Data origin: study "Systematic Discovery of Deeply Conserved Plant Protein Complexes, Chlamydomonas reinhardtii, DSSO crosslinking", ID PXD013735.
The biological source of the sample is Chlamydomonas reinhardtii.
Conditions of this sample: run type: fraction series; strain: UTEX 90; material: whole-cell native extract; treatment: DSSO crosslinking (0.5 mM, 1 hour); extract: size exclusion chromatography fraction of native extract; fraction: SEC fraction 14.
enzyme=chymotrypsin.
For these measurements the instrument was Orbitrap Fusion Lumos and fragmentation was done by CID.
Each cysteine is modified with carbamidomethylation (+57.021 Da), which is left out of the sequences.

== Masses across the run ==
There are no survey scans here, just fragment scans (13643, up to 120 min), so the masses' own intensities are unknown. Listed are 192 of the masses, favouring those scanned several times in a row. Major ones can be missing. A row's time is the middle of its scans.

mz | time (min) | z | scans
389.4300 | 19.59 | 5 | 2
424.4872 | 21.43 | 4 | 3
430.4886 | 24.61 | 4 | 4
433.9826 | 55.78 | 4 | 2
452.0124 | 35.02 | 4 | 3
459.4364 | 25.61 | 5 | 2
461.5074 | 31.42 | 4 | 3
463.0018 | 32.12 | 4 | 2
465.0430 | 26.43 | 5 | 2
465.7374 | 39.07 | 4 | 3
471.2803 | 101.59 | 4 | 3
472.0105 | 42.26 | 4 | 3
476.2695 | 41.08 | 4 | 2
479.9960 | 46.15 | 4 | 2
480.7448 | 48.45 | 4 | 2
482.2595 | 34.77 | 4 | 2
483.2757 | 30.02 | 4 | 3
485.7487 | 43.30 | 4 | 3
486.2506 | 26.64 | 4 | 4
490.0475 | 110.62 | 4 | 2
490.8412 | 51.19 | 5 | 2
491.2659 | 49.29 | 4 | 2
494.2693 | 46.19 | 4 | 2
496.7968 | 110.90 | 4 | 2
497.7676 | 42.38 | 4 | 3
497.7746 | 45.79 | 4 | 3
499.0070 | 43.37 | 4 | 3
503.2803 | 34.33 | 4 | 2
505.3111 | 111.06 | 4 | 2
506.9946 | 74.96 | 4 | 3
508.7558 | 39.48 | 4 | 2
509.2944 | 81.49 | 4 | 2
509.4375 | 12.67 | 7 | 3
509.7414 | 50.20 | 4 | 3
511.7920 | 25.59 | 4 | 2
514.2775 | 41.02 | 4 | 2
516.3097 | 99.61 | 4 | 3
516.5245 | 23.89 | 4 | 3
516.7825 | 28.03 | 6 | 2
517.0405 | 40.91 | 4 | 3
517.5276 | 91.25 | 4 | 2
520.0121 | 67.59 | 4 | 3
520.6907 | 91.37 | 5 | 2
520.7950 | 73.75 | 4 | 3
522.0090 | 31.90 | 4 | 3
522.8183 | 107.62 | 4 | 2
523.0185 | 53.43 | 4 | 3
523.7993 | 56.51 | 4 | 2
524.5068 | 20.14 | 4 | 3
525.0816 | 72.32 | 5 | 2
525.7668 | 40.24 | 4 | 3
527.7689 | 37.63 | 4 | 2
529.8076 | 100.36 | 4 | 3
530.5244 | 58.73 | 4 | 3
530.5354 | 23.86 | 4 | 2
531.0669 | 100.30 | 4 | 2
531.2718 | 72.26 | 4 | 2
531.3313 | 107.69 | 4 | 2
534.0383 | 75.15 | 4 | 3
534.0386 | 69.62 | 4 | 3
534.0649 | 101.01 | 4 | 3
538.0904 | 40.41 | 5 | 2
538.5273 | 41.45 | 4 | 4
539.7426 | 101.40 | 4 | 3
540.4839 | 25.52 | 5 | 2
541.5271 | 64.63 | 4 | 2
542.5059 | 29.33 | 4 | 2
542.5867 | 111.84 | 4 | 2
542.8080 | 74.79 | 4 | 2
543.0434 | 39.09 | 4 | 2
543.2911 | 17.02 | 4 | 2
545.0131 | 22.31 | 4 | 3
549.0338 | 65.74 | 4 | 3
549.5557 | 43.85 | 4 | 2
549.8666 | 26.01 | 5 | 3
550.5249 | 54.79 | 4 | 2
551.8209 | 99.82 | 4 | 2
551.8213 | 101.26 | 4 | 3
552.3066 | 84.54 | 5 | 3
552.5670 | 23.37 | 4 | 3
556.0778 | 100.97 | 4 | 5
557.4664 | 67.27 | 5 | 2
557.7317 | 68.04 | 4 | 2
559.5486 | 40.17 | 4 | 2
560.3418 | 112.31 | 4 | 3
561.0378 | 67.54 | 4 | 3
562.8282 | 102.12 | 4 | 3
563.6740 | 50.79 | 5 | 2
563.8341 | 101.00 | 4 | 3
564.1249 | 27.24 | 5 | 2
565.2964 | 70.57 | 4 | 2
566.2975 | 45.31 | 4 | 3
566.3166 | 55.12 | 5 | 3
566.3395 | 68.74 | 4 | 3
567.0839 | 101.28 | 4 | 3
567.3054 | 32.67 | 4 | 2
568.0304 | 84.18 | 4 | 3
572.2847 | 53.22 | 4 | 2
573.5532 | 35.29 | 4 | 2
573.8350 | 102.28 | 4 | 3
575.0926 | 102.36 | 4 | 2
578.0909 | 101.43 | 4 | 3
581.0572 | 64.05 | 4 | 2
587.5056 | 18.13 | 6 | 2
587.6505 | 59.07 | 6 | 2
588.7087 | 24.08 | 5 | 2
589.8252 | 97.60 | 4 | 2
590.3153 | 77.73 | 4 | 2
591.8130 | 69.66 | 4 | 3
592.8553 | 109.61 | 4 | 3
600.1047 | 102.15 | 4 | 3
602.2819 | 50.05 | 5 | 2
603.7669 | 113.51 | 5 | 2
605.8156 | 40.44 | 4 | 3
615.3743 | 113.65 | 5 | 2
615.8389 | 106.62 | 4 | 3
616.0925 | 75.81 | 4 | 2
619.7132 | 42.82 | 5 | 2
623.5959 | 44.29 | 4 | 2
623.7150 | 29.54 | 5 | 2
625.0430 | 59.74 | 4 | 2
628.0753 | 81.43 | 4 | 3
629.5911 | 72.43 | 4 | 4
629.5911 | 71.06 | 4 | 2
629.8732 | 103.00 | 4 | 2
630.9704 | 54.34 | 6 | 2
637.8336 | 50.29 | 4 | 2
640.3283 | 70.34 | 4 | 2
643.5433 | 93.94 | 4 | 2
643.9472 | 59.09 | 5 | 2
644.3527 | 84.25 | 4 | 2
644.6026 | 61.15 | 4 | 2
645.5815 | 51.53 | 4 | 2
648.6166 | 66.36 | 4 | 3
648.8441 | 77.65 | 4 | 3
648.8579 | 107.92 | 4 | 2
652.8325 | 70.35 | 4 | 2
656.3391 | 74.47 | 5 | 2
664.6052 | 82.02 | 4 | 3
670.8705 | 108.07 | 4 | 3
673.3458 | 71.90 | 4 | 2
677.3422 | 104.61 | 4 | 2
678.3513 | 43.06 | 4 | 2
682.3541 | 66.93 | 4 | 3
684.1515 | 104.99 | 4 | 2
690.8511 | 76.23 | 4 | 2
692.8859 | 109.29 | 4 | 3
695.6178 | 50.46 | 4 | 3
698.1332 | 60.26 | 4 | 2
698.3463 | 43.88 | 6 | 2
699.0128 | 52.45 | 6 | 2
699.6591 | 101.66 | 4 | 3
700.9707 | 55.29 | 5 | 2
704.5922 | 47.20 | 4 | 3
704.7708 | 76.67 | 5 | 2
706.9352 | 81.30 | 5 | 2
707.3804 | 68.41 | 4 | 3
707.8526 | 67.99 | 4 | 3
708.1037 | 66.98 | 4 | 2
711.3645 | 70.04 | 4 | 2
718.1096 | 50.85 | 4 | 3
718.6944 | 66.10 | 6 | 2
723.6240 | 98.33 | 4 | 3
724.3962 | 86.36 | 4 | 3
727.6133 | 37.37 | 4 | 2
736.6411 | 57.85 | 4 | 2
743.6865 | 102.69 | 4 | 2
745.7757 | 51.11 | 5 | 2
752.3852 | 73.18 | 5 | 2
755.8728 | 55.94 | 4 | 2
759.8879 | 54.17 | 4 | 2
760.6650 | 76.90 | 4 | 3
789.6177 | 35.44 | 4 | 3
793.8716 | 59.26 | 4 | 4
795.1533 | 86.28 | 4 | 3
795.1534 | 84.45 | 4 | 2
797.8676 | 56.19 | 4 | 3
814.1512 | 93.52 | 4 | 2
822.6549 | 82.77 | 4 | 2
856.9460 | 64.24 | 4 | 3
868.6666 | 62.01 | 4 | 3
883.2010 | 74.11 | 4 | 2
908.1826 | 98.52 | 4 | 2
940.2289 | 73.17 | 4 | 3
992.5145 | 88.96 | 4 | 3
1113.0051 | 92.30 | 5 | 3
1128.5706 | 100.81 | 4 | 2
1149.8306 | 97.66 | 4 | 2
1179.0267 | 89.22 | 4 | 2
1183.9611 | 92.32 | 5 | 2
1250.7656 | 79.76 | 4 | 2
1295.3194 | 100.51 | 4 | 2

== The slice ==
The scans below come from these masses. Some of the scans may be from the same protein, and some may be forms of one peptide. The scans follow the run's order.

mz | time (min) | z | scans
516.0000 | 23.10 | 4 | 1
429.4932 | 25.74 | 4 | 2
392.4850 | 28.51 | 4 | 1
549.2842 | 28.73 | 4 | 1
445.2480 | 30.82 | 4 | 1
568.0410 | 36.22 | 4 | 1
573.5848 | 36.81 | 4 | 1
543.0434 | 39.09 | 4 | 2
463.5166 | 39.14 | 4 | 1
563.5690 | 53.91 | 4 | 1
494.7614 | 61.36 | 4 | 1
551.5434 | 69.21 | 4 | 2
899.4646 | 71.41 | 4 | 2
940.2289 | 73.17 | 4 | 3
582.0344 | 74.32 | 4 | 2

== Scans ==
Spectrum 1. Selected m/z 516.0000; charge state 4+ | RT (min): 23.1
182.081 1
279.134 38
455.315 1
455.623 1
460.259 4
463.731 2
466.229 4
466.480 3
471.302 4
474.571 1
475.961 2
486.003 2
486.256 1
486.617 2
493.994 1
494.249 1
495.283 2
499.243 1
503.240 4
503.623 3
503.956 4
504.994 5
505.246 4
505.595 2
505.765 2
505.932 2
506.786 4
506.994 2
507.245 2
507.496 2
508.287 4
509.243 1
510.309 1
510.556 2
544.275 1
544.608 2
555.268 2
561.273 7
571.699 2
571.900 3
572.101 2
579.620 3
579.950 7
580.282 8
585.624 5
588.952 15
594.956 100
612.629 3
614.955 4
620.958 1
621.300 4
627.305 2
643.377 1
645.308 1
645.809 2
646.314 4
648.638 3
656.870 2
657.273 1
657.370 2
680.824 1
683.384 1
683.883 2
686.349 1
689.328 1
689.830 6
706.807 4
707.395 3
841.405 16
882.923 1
Peaks accounted for:
182.081 → y1
279.134 → y2
544.275 → y15^3
620.958 → y17^3
841.405 → b16^2
561.273 → b16^3
594.956 → b17^3
627.305 → b18^3
882.923 → b17-H2O^2
544.608 → y15^3 M+1
Possible sequences:
1. VTDDFHGRPRPTSGSATPY, 0.80
Protein: Right handed beta helix domain-containing protein (CHLRE_09g401050v5, A0A2K3DCU8), if the peptide is right

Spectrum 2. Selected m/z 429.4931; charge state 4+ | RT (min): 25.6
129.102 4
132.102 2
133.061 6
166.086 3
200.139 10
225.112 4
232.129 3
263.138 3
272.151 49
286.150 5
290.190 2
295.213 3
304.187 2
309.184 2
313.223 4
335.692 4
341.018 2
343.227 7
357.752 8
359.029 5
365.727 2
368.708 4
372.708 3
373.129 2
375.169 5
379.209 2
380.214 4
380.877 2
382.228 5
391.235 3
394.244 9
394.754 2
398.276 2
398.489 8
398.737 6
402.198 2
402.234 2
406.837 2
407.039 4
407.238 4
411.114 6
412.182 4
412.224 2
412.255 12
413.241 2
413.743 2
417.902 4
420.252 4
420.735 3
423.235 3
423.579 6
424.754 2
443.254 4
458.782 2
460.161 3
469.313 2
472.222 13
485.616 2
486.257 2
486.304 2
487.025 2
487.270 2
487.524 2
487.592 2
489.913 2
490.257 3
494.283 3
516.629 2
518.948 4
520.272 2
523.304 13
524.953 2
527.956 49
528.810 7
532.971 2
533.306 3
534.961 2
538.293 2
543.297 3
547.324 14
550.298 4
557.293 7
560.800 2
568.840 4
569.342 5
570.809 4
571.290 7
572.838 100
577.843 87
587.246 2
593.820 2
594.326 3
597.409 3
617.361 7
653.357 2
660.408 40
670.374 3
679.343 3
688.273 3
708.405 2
Peaks accounted for:
132.102 → y1
357.752 → y6^2
458.782 → y8^2
523.304 → y9^2
572.838 → y10^2
382.228 → y10^3
485.616 → y13^3
375.169 → b3
472.222 → b4
571.290 → b5
543.297 → a5
Possible sequences:
1. IM[+15.9949]NPVVESDKKRAVL, 0.99
Protein: ATP synthase delta chain, chloroplastic (ATPD, Q42687)

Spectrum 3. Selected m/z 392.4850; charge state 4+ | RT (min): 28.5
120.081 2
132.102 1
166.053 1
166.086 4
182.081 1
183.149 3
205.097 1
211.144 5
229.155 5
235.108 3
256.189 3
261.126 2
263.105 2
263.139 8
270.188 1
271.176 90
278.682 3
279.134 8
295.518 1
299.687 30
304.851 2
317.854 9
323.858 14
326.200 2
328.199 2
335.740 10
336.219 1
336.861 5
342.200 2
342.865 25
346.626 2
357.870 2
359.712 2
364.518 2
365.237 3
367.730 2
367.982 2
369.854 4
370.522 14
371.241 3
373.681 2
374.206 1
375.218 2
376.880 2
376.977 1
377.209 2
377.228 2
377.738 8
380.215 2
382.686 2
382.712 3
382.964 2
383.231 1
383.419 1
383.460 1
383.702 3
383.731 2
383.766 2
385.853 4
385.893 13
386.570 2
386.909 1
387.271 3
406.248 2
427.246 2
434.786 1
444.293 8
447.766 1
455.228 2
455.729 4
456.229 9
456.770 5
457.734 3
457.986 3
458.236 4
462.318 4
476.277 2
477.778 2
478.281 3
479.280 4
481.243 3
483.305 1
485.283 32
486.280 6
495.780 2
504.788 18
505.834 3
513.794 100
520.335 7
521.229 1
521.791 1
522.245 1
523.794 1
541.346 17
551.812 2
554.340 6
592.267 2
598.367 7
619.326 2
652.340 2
Peaks accounted for:
132.102 → y1
387.271 → y3
444.293 → y4
541.346 → y5
271.176 → y5^2
598.367 → y6
299.687 → y6^2
328.199 → y7^2
406.248 → b7^2
456.770 → b8^2
304.851 → b8^3
485.283 → b9^2
323.858 → b9^3
513.794 → b10^2
342.865 → b10^3
375.218 → b11^3
427.246 → b13^3
479.280 → b14^3
447.766 → b8-H2O^2
476.277 → b9-H2O^2
504.788 → b10-H2O^2
Possible sequences:
1. RRSIIANTGGPGVRL, 0.99
Protein: Right handed beta helix domain-containing protein (CHLRE_09g401050v5, A0A2K3DCU8)

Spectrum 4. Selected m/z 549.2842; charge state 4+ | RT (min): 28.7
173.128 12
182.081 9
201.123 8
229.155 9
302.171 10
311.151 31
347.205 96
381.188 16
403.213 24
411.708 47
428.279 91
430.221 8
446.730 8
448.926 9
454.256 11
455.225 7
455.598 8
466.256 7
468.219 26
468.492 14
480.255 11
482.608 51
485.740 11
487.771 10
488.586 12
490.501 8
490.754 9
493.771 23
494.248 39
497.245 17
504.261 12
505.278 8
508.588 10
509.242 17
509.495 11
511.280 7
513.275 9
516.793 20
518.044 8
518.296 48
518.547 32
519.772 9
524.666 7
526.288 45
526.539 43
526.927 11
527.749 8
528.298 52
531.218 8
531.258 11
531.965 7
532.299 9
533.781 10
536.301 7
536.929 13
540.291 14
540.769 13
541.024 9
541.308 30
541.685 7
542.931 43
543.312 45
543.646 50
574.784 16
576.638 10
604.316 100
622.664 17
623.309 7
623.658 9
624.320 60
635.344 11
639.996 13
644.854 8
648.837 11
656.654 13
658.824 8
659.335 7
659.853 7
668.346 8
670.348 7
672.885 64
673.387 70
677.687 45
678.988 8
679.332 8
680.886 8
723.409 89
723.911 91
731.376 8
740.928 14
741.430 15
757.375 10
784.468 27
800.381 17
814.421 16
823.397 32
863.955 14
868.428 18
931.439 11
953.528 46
Peaks accounted for:
381.188 → y4
468.219 → y5
604.316 → y12^2
403.213 → y12^3
668.346 → y13^2
488.586 → y14^3
526.927 → y15^3
731.376 → b6
430.221 → b7^2
494.248 → b8^2
679.332 → b11^2
814.421 → b14^2
863.955 → b15^2
624.320 → b17^3
659.335 → y13-H2O^2
485.740 → b8-NH3^2
Possible sequences:
1. VKM[+15.9949]QIDQQPCLKAAVSGAPH, 0.75
Protein: Guanine nucleotide-binding protein subunit beta-like protein (CHLRE_12g495650v5, A0A2K3D224), if the peptide is right

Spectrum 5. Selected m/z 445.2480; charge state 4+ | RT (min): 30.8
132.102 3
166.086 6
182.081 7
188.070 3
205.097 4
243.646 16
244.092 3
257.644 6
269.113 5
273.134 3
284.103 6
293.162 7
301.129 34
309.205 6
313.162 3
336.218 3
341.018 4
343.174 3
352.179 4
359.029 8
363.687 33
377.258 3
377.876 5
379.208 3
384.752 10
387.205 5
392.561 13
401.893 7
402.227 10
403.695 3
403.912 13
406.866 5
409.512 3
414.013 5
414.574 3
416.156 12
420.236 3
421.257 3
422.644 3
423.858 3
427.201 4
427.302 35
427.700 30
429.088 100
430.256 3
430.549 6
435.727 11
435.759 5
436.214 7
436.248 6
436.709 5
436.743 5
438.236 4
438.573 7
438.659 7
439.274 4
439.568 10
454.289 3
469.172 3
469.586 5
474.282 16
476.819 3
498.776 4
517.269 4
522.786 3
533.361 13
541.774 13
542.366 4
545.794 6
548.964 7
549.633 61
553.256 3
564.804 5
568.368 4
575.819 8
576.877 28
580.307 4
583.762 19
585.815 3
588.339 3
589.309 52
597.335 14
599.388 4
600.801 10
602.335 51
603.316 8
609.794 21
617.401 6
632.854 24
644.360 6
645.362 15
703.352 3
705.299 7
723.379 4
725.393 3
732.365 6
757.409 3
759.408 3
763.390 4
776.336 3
Peaks accounted for:
132.102 → y1
599.388 → y5
597.335 → y10^2
632.854 → y11^2
257.644 → b4^2
293.162 → b5^2
541.774 → b9^2
549.633 → b14^3
Possible sequences:
1. RM[+15.9949]PIAPREDPPRTLL, 0.30
Protein: Right handed beta helix domain-containing protein (CHLRE_09g401050v5, A0A2K3DCU8), if the peptide is right

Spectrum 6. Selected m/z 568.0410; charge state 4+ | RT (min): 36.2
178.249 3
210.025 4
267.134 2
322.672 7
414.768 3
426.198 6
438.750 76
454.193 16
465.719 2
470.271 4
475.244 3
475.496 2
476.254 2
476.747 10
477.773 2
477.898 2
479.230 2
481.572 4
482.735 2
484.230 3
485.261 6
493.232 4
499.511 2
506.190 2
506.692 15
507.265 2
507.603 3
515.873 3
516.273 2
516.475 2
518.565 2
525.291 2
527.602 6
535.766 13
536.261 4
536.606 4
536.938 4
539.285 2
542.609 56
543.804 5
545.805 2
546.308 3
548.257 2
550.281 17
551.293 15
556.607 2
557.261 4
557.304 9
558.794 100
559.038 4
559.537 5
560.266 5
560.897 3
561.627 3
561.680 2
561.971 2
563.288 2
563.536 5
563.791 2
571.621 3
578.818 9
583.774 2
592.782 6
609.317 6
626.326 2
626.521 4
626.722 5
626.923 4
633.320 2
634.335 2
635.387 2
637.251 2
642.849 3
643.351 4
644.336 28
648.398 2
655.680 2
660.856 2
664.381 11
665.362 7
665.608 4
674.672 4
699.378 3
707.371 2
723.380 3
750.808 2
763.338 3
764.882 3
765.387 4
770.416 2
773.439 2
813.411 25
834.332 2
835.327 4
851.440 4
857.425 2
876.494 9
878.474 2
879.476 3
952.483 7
Peaks accounted for:
578.818 → y11^2
642.849 → y12^2
707.371 → y13^2
764.882 → y14^2
813.411 → y15^2
542.609 → y15^3
571.621 → y16^3
557.304 → b5
644.336 → b6
322.672 → b6^2
493.232 → b9^2
557.261 → b10^2
592.782 → b11^2
634.335 → y12-NH3^2
626.326 → b6-H2O
723.380 → b7-H2O
484.230 → b9-H2O^2
548.257 → b10-H2O^2
583.774 → b11-H2O^2
563.536 → prec-H2O^4
563.791 → prec-NH3^4
643.351 → y12^2 M+1
765.387 → y14^2 M+1
Possible sequences:
1. RSLEASPDEQAAEEVGSKRPL, 0.90
Protein: Uncharacterized protein (CHLRE_09g396438v5, A0A2K3DEL6)

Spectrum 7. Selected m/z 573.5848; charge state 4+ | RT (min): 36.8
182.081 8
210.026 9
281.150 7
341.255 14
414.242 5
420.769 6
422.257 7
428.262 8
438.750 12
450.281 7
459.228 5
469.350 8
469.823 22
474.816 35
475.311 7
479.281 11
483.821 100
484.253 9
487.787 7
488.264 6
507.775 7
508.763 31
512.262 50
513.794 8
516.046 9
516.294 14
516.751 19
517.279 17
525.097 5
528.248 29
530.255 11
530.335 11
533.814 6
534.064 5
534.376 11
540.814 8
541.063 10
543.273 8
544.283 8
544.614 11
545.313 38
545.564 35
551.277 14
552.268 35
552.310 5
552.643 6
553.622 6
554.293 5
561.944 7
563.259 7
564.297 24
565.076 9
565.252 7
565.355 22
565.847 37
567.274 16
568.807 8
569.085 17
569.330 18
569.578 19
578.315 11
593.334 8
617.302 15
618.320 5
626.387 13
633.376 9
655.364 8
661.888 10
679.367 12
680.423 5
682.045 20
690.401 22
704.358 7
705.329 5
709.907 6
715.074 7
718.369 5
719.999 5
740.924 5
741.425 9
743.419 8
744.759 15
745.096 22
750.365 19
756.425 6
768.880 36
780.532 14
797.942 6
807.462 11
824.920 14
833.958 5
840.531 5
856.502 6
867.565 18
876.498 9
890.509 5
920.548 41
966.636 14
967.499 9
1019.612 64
Relative to scan 3, this peptide measures about 724.40 Da heavier. The peaks in common include that scan's b10^2 and b14^3. Shifted by that mass, divided by the ion's charge: scan 3's y1 to 856.502 (y9 here), y5^2 to 633.376 (y13^2 here), y6^2 to 661.888 (y14^2 here), y7^2 to 690.401 (y15^2 here).
Peaks accounted for:
743.419 → y8
856.502 → y9
633.376 → y13^2
661.888 → y14^2
690.401 → y15^2
740.924 → y16^2
797.942 → y17^2
513.794 → b10^2
479.281 → b14^3
680.423 → b6-NH3
709.907 → b14-NH3^2
569.085 → prec-H2O^4
569.330 → prec-NH3^4
569.578 → prec-NH3^4 M+1
741.425 → y16^2 M+1
Possible sequences:
1. RRSIIANTGGPGVRLGGGARNVL, 0.90
Protein: Right handed beta helix domain-containing protein (CHLRE_09g401050v5, A0A2K3DCU8)

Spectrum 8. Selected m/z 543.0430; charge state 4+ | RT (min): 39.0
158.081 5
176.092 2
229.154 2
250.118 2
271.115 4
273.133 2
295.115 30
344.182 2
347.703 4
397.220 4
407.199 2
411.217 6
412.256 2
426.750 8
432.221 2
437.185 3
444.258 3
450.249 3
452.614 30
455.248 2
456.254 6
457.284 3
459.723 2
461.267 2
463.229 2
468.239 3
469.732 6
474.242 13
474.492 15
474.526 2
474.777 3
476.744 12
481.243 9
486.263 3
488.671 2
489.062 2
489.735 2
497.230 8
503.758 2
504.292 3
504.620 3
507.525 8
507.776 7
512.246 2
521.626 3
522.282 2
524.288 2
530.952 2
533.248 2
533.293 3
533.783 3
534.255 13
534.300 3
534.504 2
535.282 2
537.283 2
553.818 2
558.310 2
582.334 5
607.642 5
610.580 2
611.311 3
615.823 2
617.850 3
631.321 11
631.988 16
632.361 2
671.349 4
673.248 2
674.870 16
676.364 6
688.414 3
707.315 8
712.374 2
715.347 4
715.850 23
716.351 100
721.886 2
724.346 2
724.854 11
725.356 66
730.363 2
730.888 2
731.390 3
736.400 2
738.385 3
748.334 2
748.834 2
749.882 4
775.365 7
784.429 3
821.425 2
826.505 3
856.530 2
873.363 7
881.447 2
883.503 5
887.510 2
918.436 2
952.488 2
Peaks accounted for:
347.703 → y6^2
553.818 → y10^2
582.334 → y11^2
617.850 → y12^2
674.870 → y13^2
450.249 → y13^3
676.364 → y19^3
507.525 → y19^4
821.425 → b8
411.217 → b8^2
468.239 → b9^2
503.758 → b10^2
738.385 → b15^2
918.436 → b9-NH3
459.723 → b9-NH3^2
507.776 → y19^4 M+1
Possible sequences:
1. AAPRNDPVNAGVVVDIRPTAH, 0.90
Protein: Right handed beta helix domain-containing protein (CHLRE_09g401050v5, A0A2K3DCU8)

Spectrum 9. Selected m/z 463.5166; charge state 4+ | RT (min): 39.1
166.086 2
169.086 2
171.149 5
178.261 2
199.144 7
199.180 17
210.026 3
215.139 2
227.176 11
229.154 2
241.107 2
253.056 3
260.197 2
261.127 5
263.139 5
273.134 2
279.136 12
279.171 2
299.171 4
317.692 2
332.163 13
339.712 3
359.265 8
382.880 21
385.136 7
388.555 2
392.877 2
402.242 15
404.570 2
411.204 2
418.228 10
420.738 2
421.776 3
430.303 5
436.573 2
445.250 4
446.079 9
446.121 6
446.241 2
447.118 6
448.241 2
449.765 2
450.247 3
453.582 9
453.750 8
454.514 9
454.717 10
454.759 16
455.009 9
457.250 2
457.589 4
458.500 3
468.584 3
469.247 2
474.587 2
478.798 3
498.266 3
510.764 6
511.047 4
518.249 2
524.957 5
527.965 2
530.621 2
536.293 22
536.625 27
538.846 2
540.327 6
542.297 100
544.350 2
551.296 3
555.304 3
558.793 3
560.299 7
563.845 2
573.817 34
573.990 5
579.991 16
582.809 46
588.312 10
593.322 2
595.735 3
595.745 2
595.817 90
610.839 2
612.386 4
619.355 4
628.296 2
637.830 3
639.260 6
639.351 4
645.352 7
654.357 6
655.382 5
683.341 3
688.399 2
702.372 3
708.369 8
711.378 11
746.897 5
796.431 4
Peaks accounted for:
260.197 → y2
359.265 → y3
430.303 → y4
544.350 → y5
688.399 → y7
542.297 → y15^3
579.991 → y16^3
227.176 → b2
388.555 → b10^3
610.839 → b11^2
654.357 → b12^2
436.573 → b12^3
711.378 → b13^2
474.587 → b13^3
746.897 → b14^2
498.266 → b14^3
796.431 → b15^2
573.990 → b16^3
573.817 → b10-NH3^2
645.352 → b12-H2O^2
702.372 → b13-H2O^2
199.180 → a2
Possible sequences:
1. LITNVRIHDTGSNAVKL, 0.99
Protein: Right handed beta helix domain-containing protein (CHLRE_09g401050v5, A0A2K3DCU8)

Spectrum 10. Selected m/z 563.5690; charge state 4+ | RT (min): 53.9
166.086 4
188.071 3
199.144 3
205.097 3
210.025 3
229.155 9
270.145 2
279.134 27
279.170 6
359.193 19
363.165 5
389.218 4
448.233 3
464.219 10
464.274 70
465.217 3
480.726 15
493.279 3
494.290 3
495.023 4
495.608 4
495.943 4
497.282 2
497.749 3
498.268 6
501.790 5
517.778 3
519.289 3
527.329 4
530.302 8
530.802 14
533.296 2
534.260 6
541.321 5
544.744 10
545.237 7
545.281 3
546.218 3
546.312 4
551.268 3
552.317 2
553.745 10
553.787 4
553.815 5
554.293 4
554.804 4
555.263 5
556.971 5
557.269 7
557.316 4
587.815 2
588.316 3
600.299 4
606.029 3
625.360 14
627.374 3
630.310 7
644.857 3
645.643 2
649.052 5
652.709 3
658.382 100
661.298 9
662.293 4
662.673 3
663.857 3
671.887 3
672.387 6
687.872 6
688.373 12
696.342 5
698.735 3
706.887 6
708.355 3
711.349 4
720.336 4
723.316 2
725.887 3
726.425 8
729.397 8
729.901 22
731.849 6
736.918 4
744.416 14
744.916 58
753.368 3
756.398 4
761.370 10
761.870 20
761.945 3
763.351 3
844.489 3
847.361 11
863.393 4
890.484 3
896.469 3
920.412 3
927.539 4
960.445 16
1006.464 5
Peaks accounted for:
279.134 → y2
527.329 → y9^2
726.425 → y13^2
761.945 → y14^2
541.321 → y15^3
630.310 → b6
663.857 → b13^2
625.360 → b18^3
658.382 → b19^3
270.145 → b3-NH3
Possible sequences:
1. SAKEVDVANGARKAIIIHVPY, 0.70
Protein: 40S ribosomal protein S7 (CHLRE_12g498900v5, A8JGI9), if the peptide is right

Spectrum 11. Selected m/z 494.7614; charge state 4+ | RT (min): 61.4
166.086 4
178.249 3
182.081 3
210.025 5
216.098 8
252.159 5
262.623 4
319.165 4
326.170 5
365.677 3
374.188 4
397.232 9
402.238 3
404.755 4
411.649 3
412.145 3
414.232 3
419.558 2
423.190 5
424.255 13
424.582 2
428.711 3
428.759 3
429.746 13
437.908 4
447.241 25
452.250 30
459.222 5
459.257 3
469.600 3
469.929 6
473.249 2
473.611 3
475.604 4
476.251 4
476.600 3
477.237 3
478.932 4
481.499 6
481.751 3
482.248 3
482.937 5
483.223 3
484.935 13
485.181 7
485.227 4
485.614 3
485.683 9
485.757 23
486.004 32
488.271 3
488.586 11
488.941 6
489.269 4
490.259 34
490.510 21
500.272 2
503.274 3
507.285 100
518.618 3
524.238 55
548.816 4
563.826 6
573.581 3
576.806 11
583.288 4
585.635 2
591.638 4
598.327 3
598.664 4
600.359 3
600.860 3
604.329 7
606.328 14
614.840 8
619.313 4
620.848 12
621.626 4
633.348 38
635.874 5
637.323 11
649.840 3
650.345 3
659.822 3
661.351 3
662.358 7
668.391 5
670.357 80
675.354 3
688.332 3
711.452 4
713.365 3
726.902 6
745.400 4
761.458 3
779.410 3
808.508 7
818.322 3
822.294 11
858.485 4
Peaks accounted for:
423.190 → y3
524.238 → y4
262.623 → y4^2
637.323 → y5
319.165 → y5^2
548.816 → b10^2
606.328 → b11^2
670.357 → b12^2
447.241 → b12^3
726.902 → b13^2
484.935 → b13^3
518.618 → b14^3
604.329 → b16^3
619.313 → y5-H2O
374.188 → y6-H2O^2
659.822 → y11-NH3^2
661.351 → b12-H2O^2
490.259 → prec-H2O^4
490.510 → prec-H2O^4 M+1
Possible sequences:
1. SVRGQIERVADQLTKEM[+15.9949], 0.90
Protein: ATP synthase delta chain, chloroplastic (ATPD, Q42687)

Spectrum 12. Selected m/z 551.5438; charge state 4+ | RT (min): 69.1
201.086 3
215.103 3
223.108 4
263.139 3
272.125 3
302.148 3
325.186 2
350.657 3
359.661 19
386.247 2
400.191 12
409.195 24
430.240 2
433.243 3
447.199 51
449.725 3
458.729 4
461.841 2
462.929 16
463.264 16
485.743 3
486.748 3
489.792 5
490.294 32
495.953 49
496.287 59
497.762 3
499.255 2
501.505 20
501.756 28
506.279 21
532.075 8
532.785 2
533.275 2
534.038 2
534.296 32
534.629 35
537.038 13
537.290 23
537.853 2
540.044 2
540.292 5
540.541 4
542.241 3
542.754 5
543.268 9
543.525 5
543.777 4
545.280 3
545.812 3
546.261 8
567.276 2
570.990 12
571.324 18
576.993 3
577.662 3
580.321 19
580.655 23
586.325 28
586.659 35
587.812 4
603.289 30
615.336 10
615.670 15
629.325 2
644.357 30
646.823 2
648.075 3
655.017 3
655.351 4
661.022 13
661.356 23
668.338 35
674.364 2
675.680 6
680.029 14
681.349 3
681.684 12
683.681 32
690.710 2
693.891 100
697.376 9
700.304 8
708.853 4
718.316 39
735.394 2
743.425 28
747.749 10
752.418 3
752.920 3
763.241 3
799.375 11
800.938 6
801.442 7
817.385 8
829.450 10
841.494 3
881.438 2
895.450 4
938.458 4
Peaks accounted for:
223.108 → y2
447.199 → y4
603.289 → y6
302.148 → y6^2
718.316 → y7
359.661 → y7^2
817.385 → y8
409.195 → y8^2
458.729 → y9^2
543.777 → y11^2
587.812 → b10^2
644.357 → b11^2
693.891 → b12^2
462.929 → b12^3
743.425 → b13^2
495.953 → b13^3
800.938 → b14^2
534.296 → b14^3
829.450 → b15^2
586.325 → b16^3
615.336 → b17^3
661.022 → b18^3
680.029 → b19^3
700.304 → y7-H2O
350.657 → y7-H2O^2
799.375 → y8-H2O
400.191 → y8-H2O^2
449.725 → y9-H2O^2
201.086 → internal AE
215.103 → internal VD
272.125 → internal VDG
463.264 → b12^3 M+1
496.287 → b13^3 M+1
534.629 → b14^3 M+1
586.659 → b16^3 M+1
615.670 → b17^3 M+1
661.356 → b18^3 M+1
801.442 → b14^2 M+1
Possible sequences:
1. KYLRDIQAEGLVVDGVSHGF, 0.99
Protein: Uncharacterized protein (CHLRE_09g416350v5, A8J513)

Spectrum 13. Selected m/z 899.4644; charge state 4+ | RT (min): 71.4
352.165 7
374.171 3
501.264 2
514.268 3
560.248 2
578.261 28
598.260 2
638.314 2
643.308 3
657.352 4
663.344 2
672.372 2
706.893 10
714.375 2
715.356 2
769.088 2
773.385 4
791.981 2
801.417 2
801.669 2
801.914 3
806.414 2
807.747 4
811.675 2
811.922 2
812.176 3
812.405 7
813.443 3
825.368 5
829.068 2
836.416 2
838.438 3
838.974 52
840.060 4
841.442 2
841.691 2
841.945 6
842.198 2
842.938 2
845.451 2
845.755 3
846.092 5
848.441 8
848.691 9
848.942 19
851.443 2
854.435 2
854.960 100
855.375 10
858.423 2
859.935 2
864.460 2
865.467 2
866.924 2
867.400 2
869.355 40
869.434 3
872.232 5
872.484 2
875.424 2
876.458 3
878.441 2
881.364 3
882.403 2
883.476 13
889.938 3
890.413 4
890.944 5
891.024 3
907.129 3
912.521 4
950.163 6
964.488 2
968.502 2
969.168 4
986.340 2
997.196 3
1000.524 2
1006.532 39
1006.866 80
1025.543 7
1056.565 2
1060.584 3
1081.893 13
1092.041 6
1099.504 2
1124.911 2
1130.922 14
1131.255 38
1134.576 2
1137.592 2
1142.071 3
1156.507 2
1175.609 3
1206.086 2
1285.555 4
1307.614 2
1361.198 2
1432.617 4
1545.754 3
Peaks accounted for:
352.165 → y2
578.261 → y4
876.458 → y7
1060.584 → y9
1175.609 → y10
1545.754 → y14
773.385 → y14^2
1092.041 → y20^2
1206.086 → y22^2
714.375 → b6
813.443 → b7
912.521 → b8
1056.565 → b10
657.352 → b12^2
706.893 → b13^2
1025.543 → b19^2
845.755 → b24^3
869.434 → b25^3
907.129 → b26^3
1006.532 → b29^3
1081.893 → b31^3
1130.922 → b32^3
560.248 → y4-H2O
374.171 → internal PEF
638.314 → internal PPKEGE
846.092 → b24^3 M+1
1006.866 → b29^3 M+1
1131.255 → b32^3 M+1
Possible sequences:
1. VERSEIVVGSKEVPPKEGEPTGDDAIKGIPEFW, 0.99
Protein: Uncharacterized protein (CHLRE_09g416350v5, A8J513)

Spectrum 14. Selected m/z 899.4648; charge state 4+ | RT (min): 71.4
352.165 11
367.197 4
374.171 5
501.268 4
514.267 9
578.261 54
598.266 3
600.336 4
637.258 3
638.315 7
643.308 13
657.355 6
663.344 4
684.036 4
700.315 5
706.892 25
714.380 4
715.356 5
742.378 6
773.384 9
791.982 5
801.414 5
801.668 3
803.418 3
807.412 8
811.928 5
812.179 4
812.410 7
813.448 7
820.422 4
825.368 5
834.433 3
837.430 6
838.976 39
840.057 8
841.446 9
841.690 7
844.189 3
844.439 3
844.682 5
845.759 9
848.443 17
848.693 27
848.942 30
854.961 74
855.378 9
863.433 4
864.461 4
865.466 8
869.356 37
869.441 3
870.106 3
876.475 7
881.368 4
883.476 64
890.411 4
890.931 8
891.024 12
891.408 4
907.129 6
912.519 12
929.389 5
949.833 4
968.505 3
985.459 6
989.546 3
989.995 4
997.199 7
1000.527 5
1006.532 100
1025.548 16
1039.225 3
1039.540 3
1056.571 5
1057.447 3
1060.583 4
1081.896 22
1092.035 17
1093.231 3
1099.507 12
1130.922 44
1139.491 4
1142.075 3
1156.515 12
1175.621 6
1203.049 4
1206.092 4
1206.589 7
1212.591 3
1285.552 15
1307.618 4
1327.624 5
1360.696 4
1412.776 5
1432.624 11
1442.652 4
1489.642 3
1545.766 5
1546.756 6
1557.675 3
The same precursor as scan 13 and at about the same time. The peaks in common include that scan's y4, y7, y9, y10, y14, y14^2, y20^2 and y22^2.
Peaks accounted for:
352.165 → y2
578.261 → y4
876.475 → y7
989.546 → y8
1060.583 → y9
1175.621 → y10
1545.766 → y14
773.384 → y14^2
1092.035 → y20^2
1206.092 → y22^2
714.380 → b6
813.448 → b7
912.519 → b8
1056.571 → b10
657.355 → b12^2
1412.776 → b13
706.892 → b13^2
1025.548 → b19^2
684.036 → b19^3
807.412 → b23^3
845.759 → b24^3
869.441 → b25^3
907.129 → b26^3
949.833 → b27^3
1006.532 → b29^3
1081.896 → b31^3
1130.922 → b32^3
1039.540 → b10-NH3
374.171 → internal PEF
638.315 → internal PPKEGE
1206.589 → y22^2 M+1
Possible sequences:
1. VERSEIVVGSKEVPPKEGEPTGDDAIKGIPEFW, 0.99
Protein: Uncharacterized protein (CHLRE_09g416350v5, A8J513)

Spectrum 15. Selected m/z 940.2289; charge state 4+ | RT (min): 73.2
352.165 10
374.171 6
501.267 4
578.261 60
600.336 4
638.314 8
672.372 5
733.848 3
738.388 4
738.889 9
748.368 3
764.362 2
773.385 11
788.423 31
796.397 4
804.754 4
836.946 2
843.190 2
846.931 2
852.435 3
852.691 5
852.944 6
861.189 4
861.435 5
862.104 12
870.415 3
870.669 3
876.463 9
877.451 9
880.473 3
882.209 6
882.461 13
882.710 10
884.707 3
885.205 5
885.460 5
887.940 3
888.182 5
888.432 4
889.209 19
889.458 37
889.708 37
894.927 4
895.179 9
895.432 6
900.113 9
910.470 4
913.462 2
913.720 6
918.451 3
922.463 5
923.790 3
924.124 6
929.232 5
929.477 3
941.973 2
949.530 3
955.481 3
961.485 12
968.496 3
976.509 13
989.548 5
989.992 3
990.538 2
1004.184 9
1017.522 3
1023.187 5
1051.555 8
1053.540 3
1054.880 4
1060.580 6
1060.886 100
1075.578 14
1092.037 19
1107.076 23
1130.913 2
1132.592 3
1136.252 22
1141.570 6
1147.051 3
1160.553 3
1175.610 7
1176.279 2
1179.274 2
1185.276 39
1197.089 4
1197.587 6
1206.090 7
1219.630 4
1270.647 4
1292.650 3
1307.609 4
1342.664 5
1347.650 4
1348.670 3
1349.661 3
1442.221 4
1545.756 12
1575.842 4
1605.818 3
Compared with scan 14, the neutral mass is about 163.06 Da heavier. Recurring here: that scan's y7, y8, y9, y10, y14, y14^2, y20^2 and y22^2. Moved by the same mass, divided by the ion's charge: that scan's b6 to 877.451 (b7 here), b7 to 976.509 (b8 here), b8 to 1075.578 (b9 here), b10 to 1219.630 (b11 here), b12^2 to 738.889 (b13^2 here).
Peaks accounted for:
352.165 → y2
578.261 → y4
748.368 → y6
876.463 → y7
989.548 → y8
1060.580 → y9
1175.610 → y10
1347.650 → y12
1545.756 → y14
773.385 → y14^2
1092.037 → y20^2
1141.570 → y21^2
1206.090 → y22^2
1605.818 → y30^2
764.362 → b6
877.451 → b7
976.509 → b8
1075.578 → b9
1132.592 → b10
1219.630 → b11
738.889 → b13^2
1575.842 → b14
788.423 → b14^2
836.946 → b15^2
949.530 → b17^2
1107.076 → b20^2
738.388 → b20^3
1349.661 → b25^2
900.113 → b25^3
923.790 → b26^3
961.485 → b27^3
1004.184 → b28^3
1023.187 → b29^3
1060.886 → b30^3
1136.252 → b32^3
1185.276 → b33^3
1197.089 → y22-H2O^2
1197.587 → y22-NH3^2
374.171 → b3-H2O
638.314 → internal PPKEGE
924.124 → b26^3 M+1
Possible sequences:
1. YVERSEIVVGSKEVPPKEGEPTGDDAIKGIPEFW, 0.99
Protein: Uncharacterized protein (CHLRE_09g416350v5, A8J513)

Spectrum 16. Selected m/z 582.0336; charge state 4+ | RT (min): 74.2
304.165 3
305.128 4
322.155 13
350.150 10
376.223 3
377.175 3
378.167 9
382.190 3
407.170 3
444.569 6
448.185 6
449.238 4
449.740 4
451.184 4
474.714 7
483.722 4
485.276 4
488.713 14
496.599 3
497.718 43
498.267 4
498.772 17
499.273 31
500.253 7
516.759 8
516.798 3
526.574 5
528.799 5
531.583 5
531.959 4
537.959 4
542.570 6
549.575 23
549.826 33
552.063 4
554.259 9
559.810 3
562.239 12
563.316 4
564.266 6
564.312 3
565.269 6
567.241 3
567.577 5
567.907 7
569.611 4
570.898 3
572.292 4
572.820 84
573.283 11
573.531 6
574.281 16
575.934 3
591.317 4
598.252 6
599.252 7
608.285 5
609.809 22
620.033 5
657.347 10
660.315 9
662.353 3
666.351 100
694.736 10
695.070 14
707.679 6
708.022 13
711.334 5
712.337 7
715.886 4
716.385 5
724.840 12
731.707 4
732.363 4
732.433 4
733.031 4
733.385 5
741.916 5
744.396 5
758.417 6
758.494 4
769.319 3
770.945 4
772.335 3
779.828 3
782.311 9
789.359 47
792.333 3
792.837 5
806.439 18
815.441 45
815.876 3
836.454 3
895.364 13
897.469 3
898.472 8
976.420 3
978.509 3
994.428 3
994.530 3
Peaks accounted for:
733.385 → y6
609.809 → y10^2
666.351 → y11^2
444.569 → y11^3
715.886 → y12^2
744.396 → y13^2
496.599 → y13^3
573.283 → y15^3
382.190 → b3
608.285 → b5
895.364 → b8
448.185 → b8^2
994.428 → b9
497.718 → b9^2
554.259 → b10^2
531.583 → b14^3
707.679 → b19^3
657.347 → y11-H2O^2
976.420 → b9-H2O
488.713 → b9-H2O^2
716.385 → y12^2 M+1
Possible sequences:
1. HMLPEDDGVLERAEGTKIEW, 0.90
Protein: Uncharacterized protein (CHLRE_09g416350v5, A8J513)

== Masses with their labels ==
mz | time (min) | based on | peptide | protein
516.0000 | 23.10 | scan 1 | VTDDFHGRPRPTSGSATPY (uncertain) | Right handed beta helix domain-containing protein (A0A2K3DCU8), if the peptide is right
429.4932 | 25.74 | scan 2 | IM[+15.9949]NPVVESDKKRAVL | ATPD
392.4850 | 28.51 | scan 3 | RRSIIANTGGPGVRL | Right handed beta helix domain-containing protein (A0A2K3DCU8)
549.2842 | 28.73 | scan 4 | VKM[+15.9949]QIDQQPCLKAAVSGAPH (uncertain) | Guanine nucleotide-binding protein subunit beta-like protein (A0A2K3D224), if the peptide is right
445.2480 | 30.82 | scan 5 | RM[+15.9949]PIAPREDPPRTLL (only a guess) | Right handed beta helix domain-containing protein (A0A2K3DCU8), if the peptide is right
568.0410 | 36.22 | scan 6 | RSLEASPDEQAAEEVGSKRPL | Uncharacterized protein (A0A2K3DEL6)
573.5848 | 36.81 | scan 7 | RRSIIANTGGPGVRLGGGARNVL | Right handed beta helix domain-containing protein (A0A2K3DCU8)
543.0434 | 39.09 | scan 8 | AAPRNDPVNAGVVVDIRPTAH | Right handed beta helix domain-containing protein (A0A2K3DCU8)
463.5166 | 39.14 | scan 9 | LITNVRIHDTGSNAVKL | Right handed beta helix domain-containing protein (A0A2K3DCU8)
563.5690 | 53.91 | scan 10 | SAKEVDVANGARKAIIIHVPY (uncertain) | 40S ribosomal protein S7 (A8JGI9), if the peptide is right
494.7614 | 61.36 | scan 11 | SVRGQIERVADQLTKEM[+15.9949] | ATPD
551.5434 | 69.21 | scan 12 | KYLRDIQAEGLVVDGVSHGF | Uncharacterized protein (A8J513)
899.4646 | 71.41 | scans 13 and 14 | VERSEIVVGSKEVPPKEGEPTGDDAIKGIPEFW | Uncharacterized protein (A8J513)
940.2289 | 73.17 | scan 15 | YVERSEIVVGSKEVPPKEGEPTGDDAIKGIPEFW | Uncharacterized protein (A8J513)
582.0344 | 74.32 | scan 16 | HMLPEDDGVLERAEGTKIEW | Uncharacterized protein (A8J513)

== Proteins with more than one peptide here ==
- Scans 2 and 11: 2 peptides of ATP synthase delta chain, chloroplastic (ATPD, Q42687). These scans cover residues 80-94 and 198-214 of its 219 residues.
- Scans 3, 7, 8 and 9: 4 peptides of Right handed beta helix domain-containing protein (CHLRE_09g401050v5, A0A2K3DCU8). These scans cover residues 353-373, 416-432 and 1016-1038 of its 1849 residues. Scans 1 and 5 may belong here too.
- Scans 12, 13, 14, 15 and 16: 4 peptides of Uncharacterized protein (CHLRE_09g416350v5, A8J513). These scans cover residues 74-107, 130-149 and 171-190 of its 334 residues.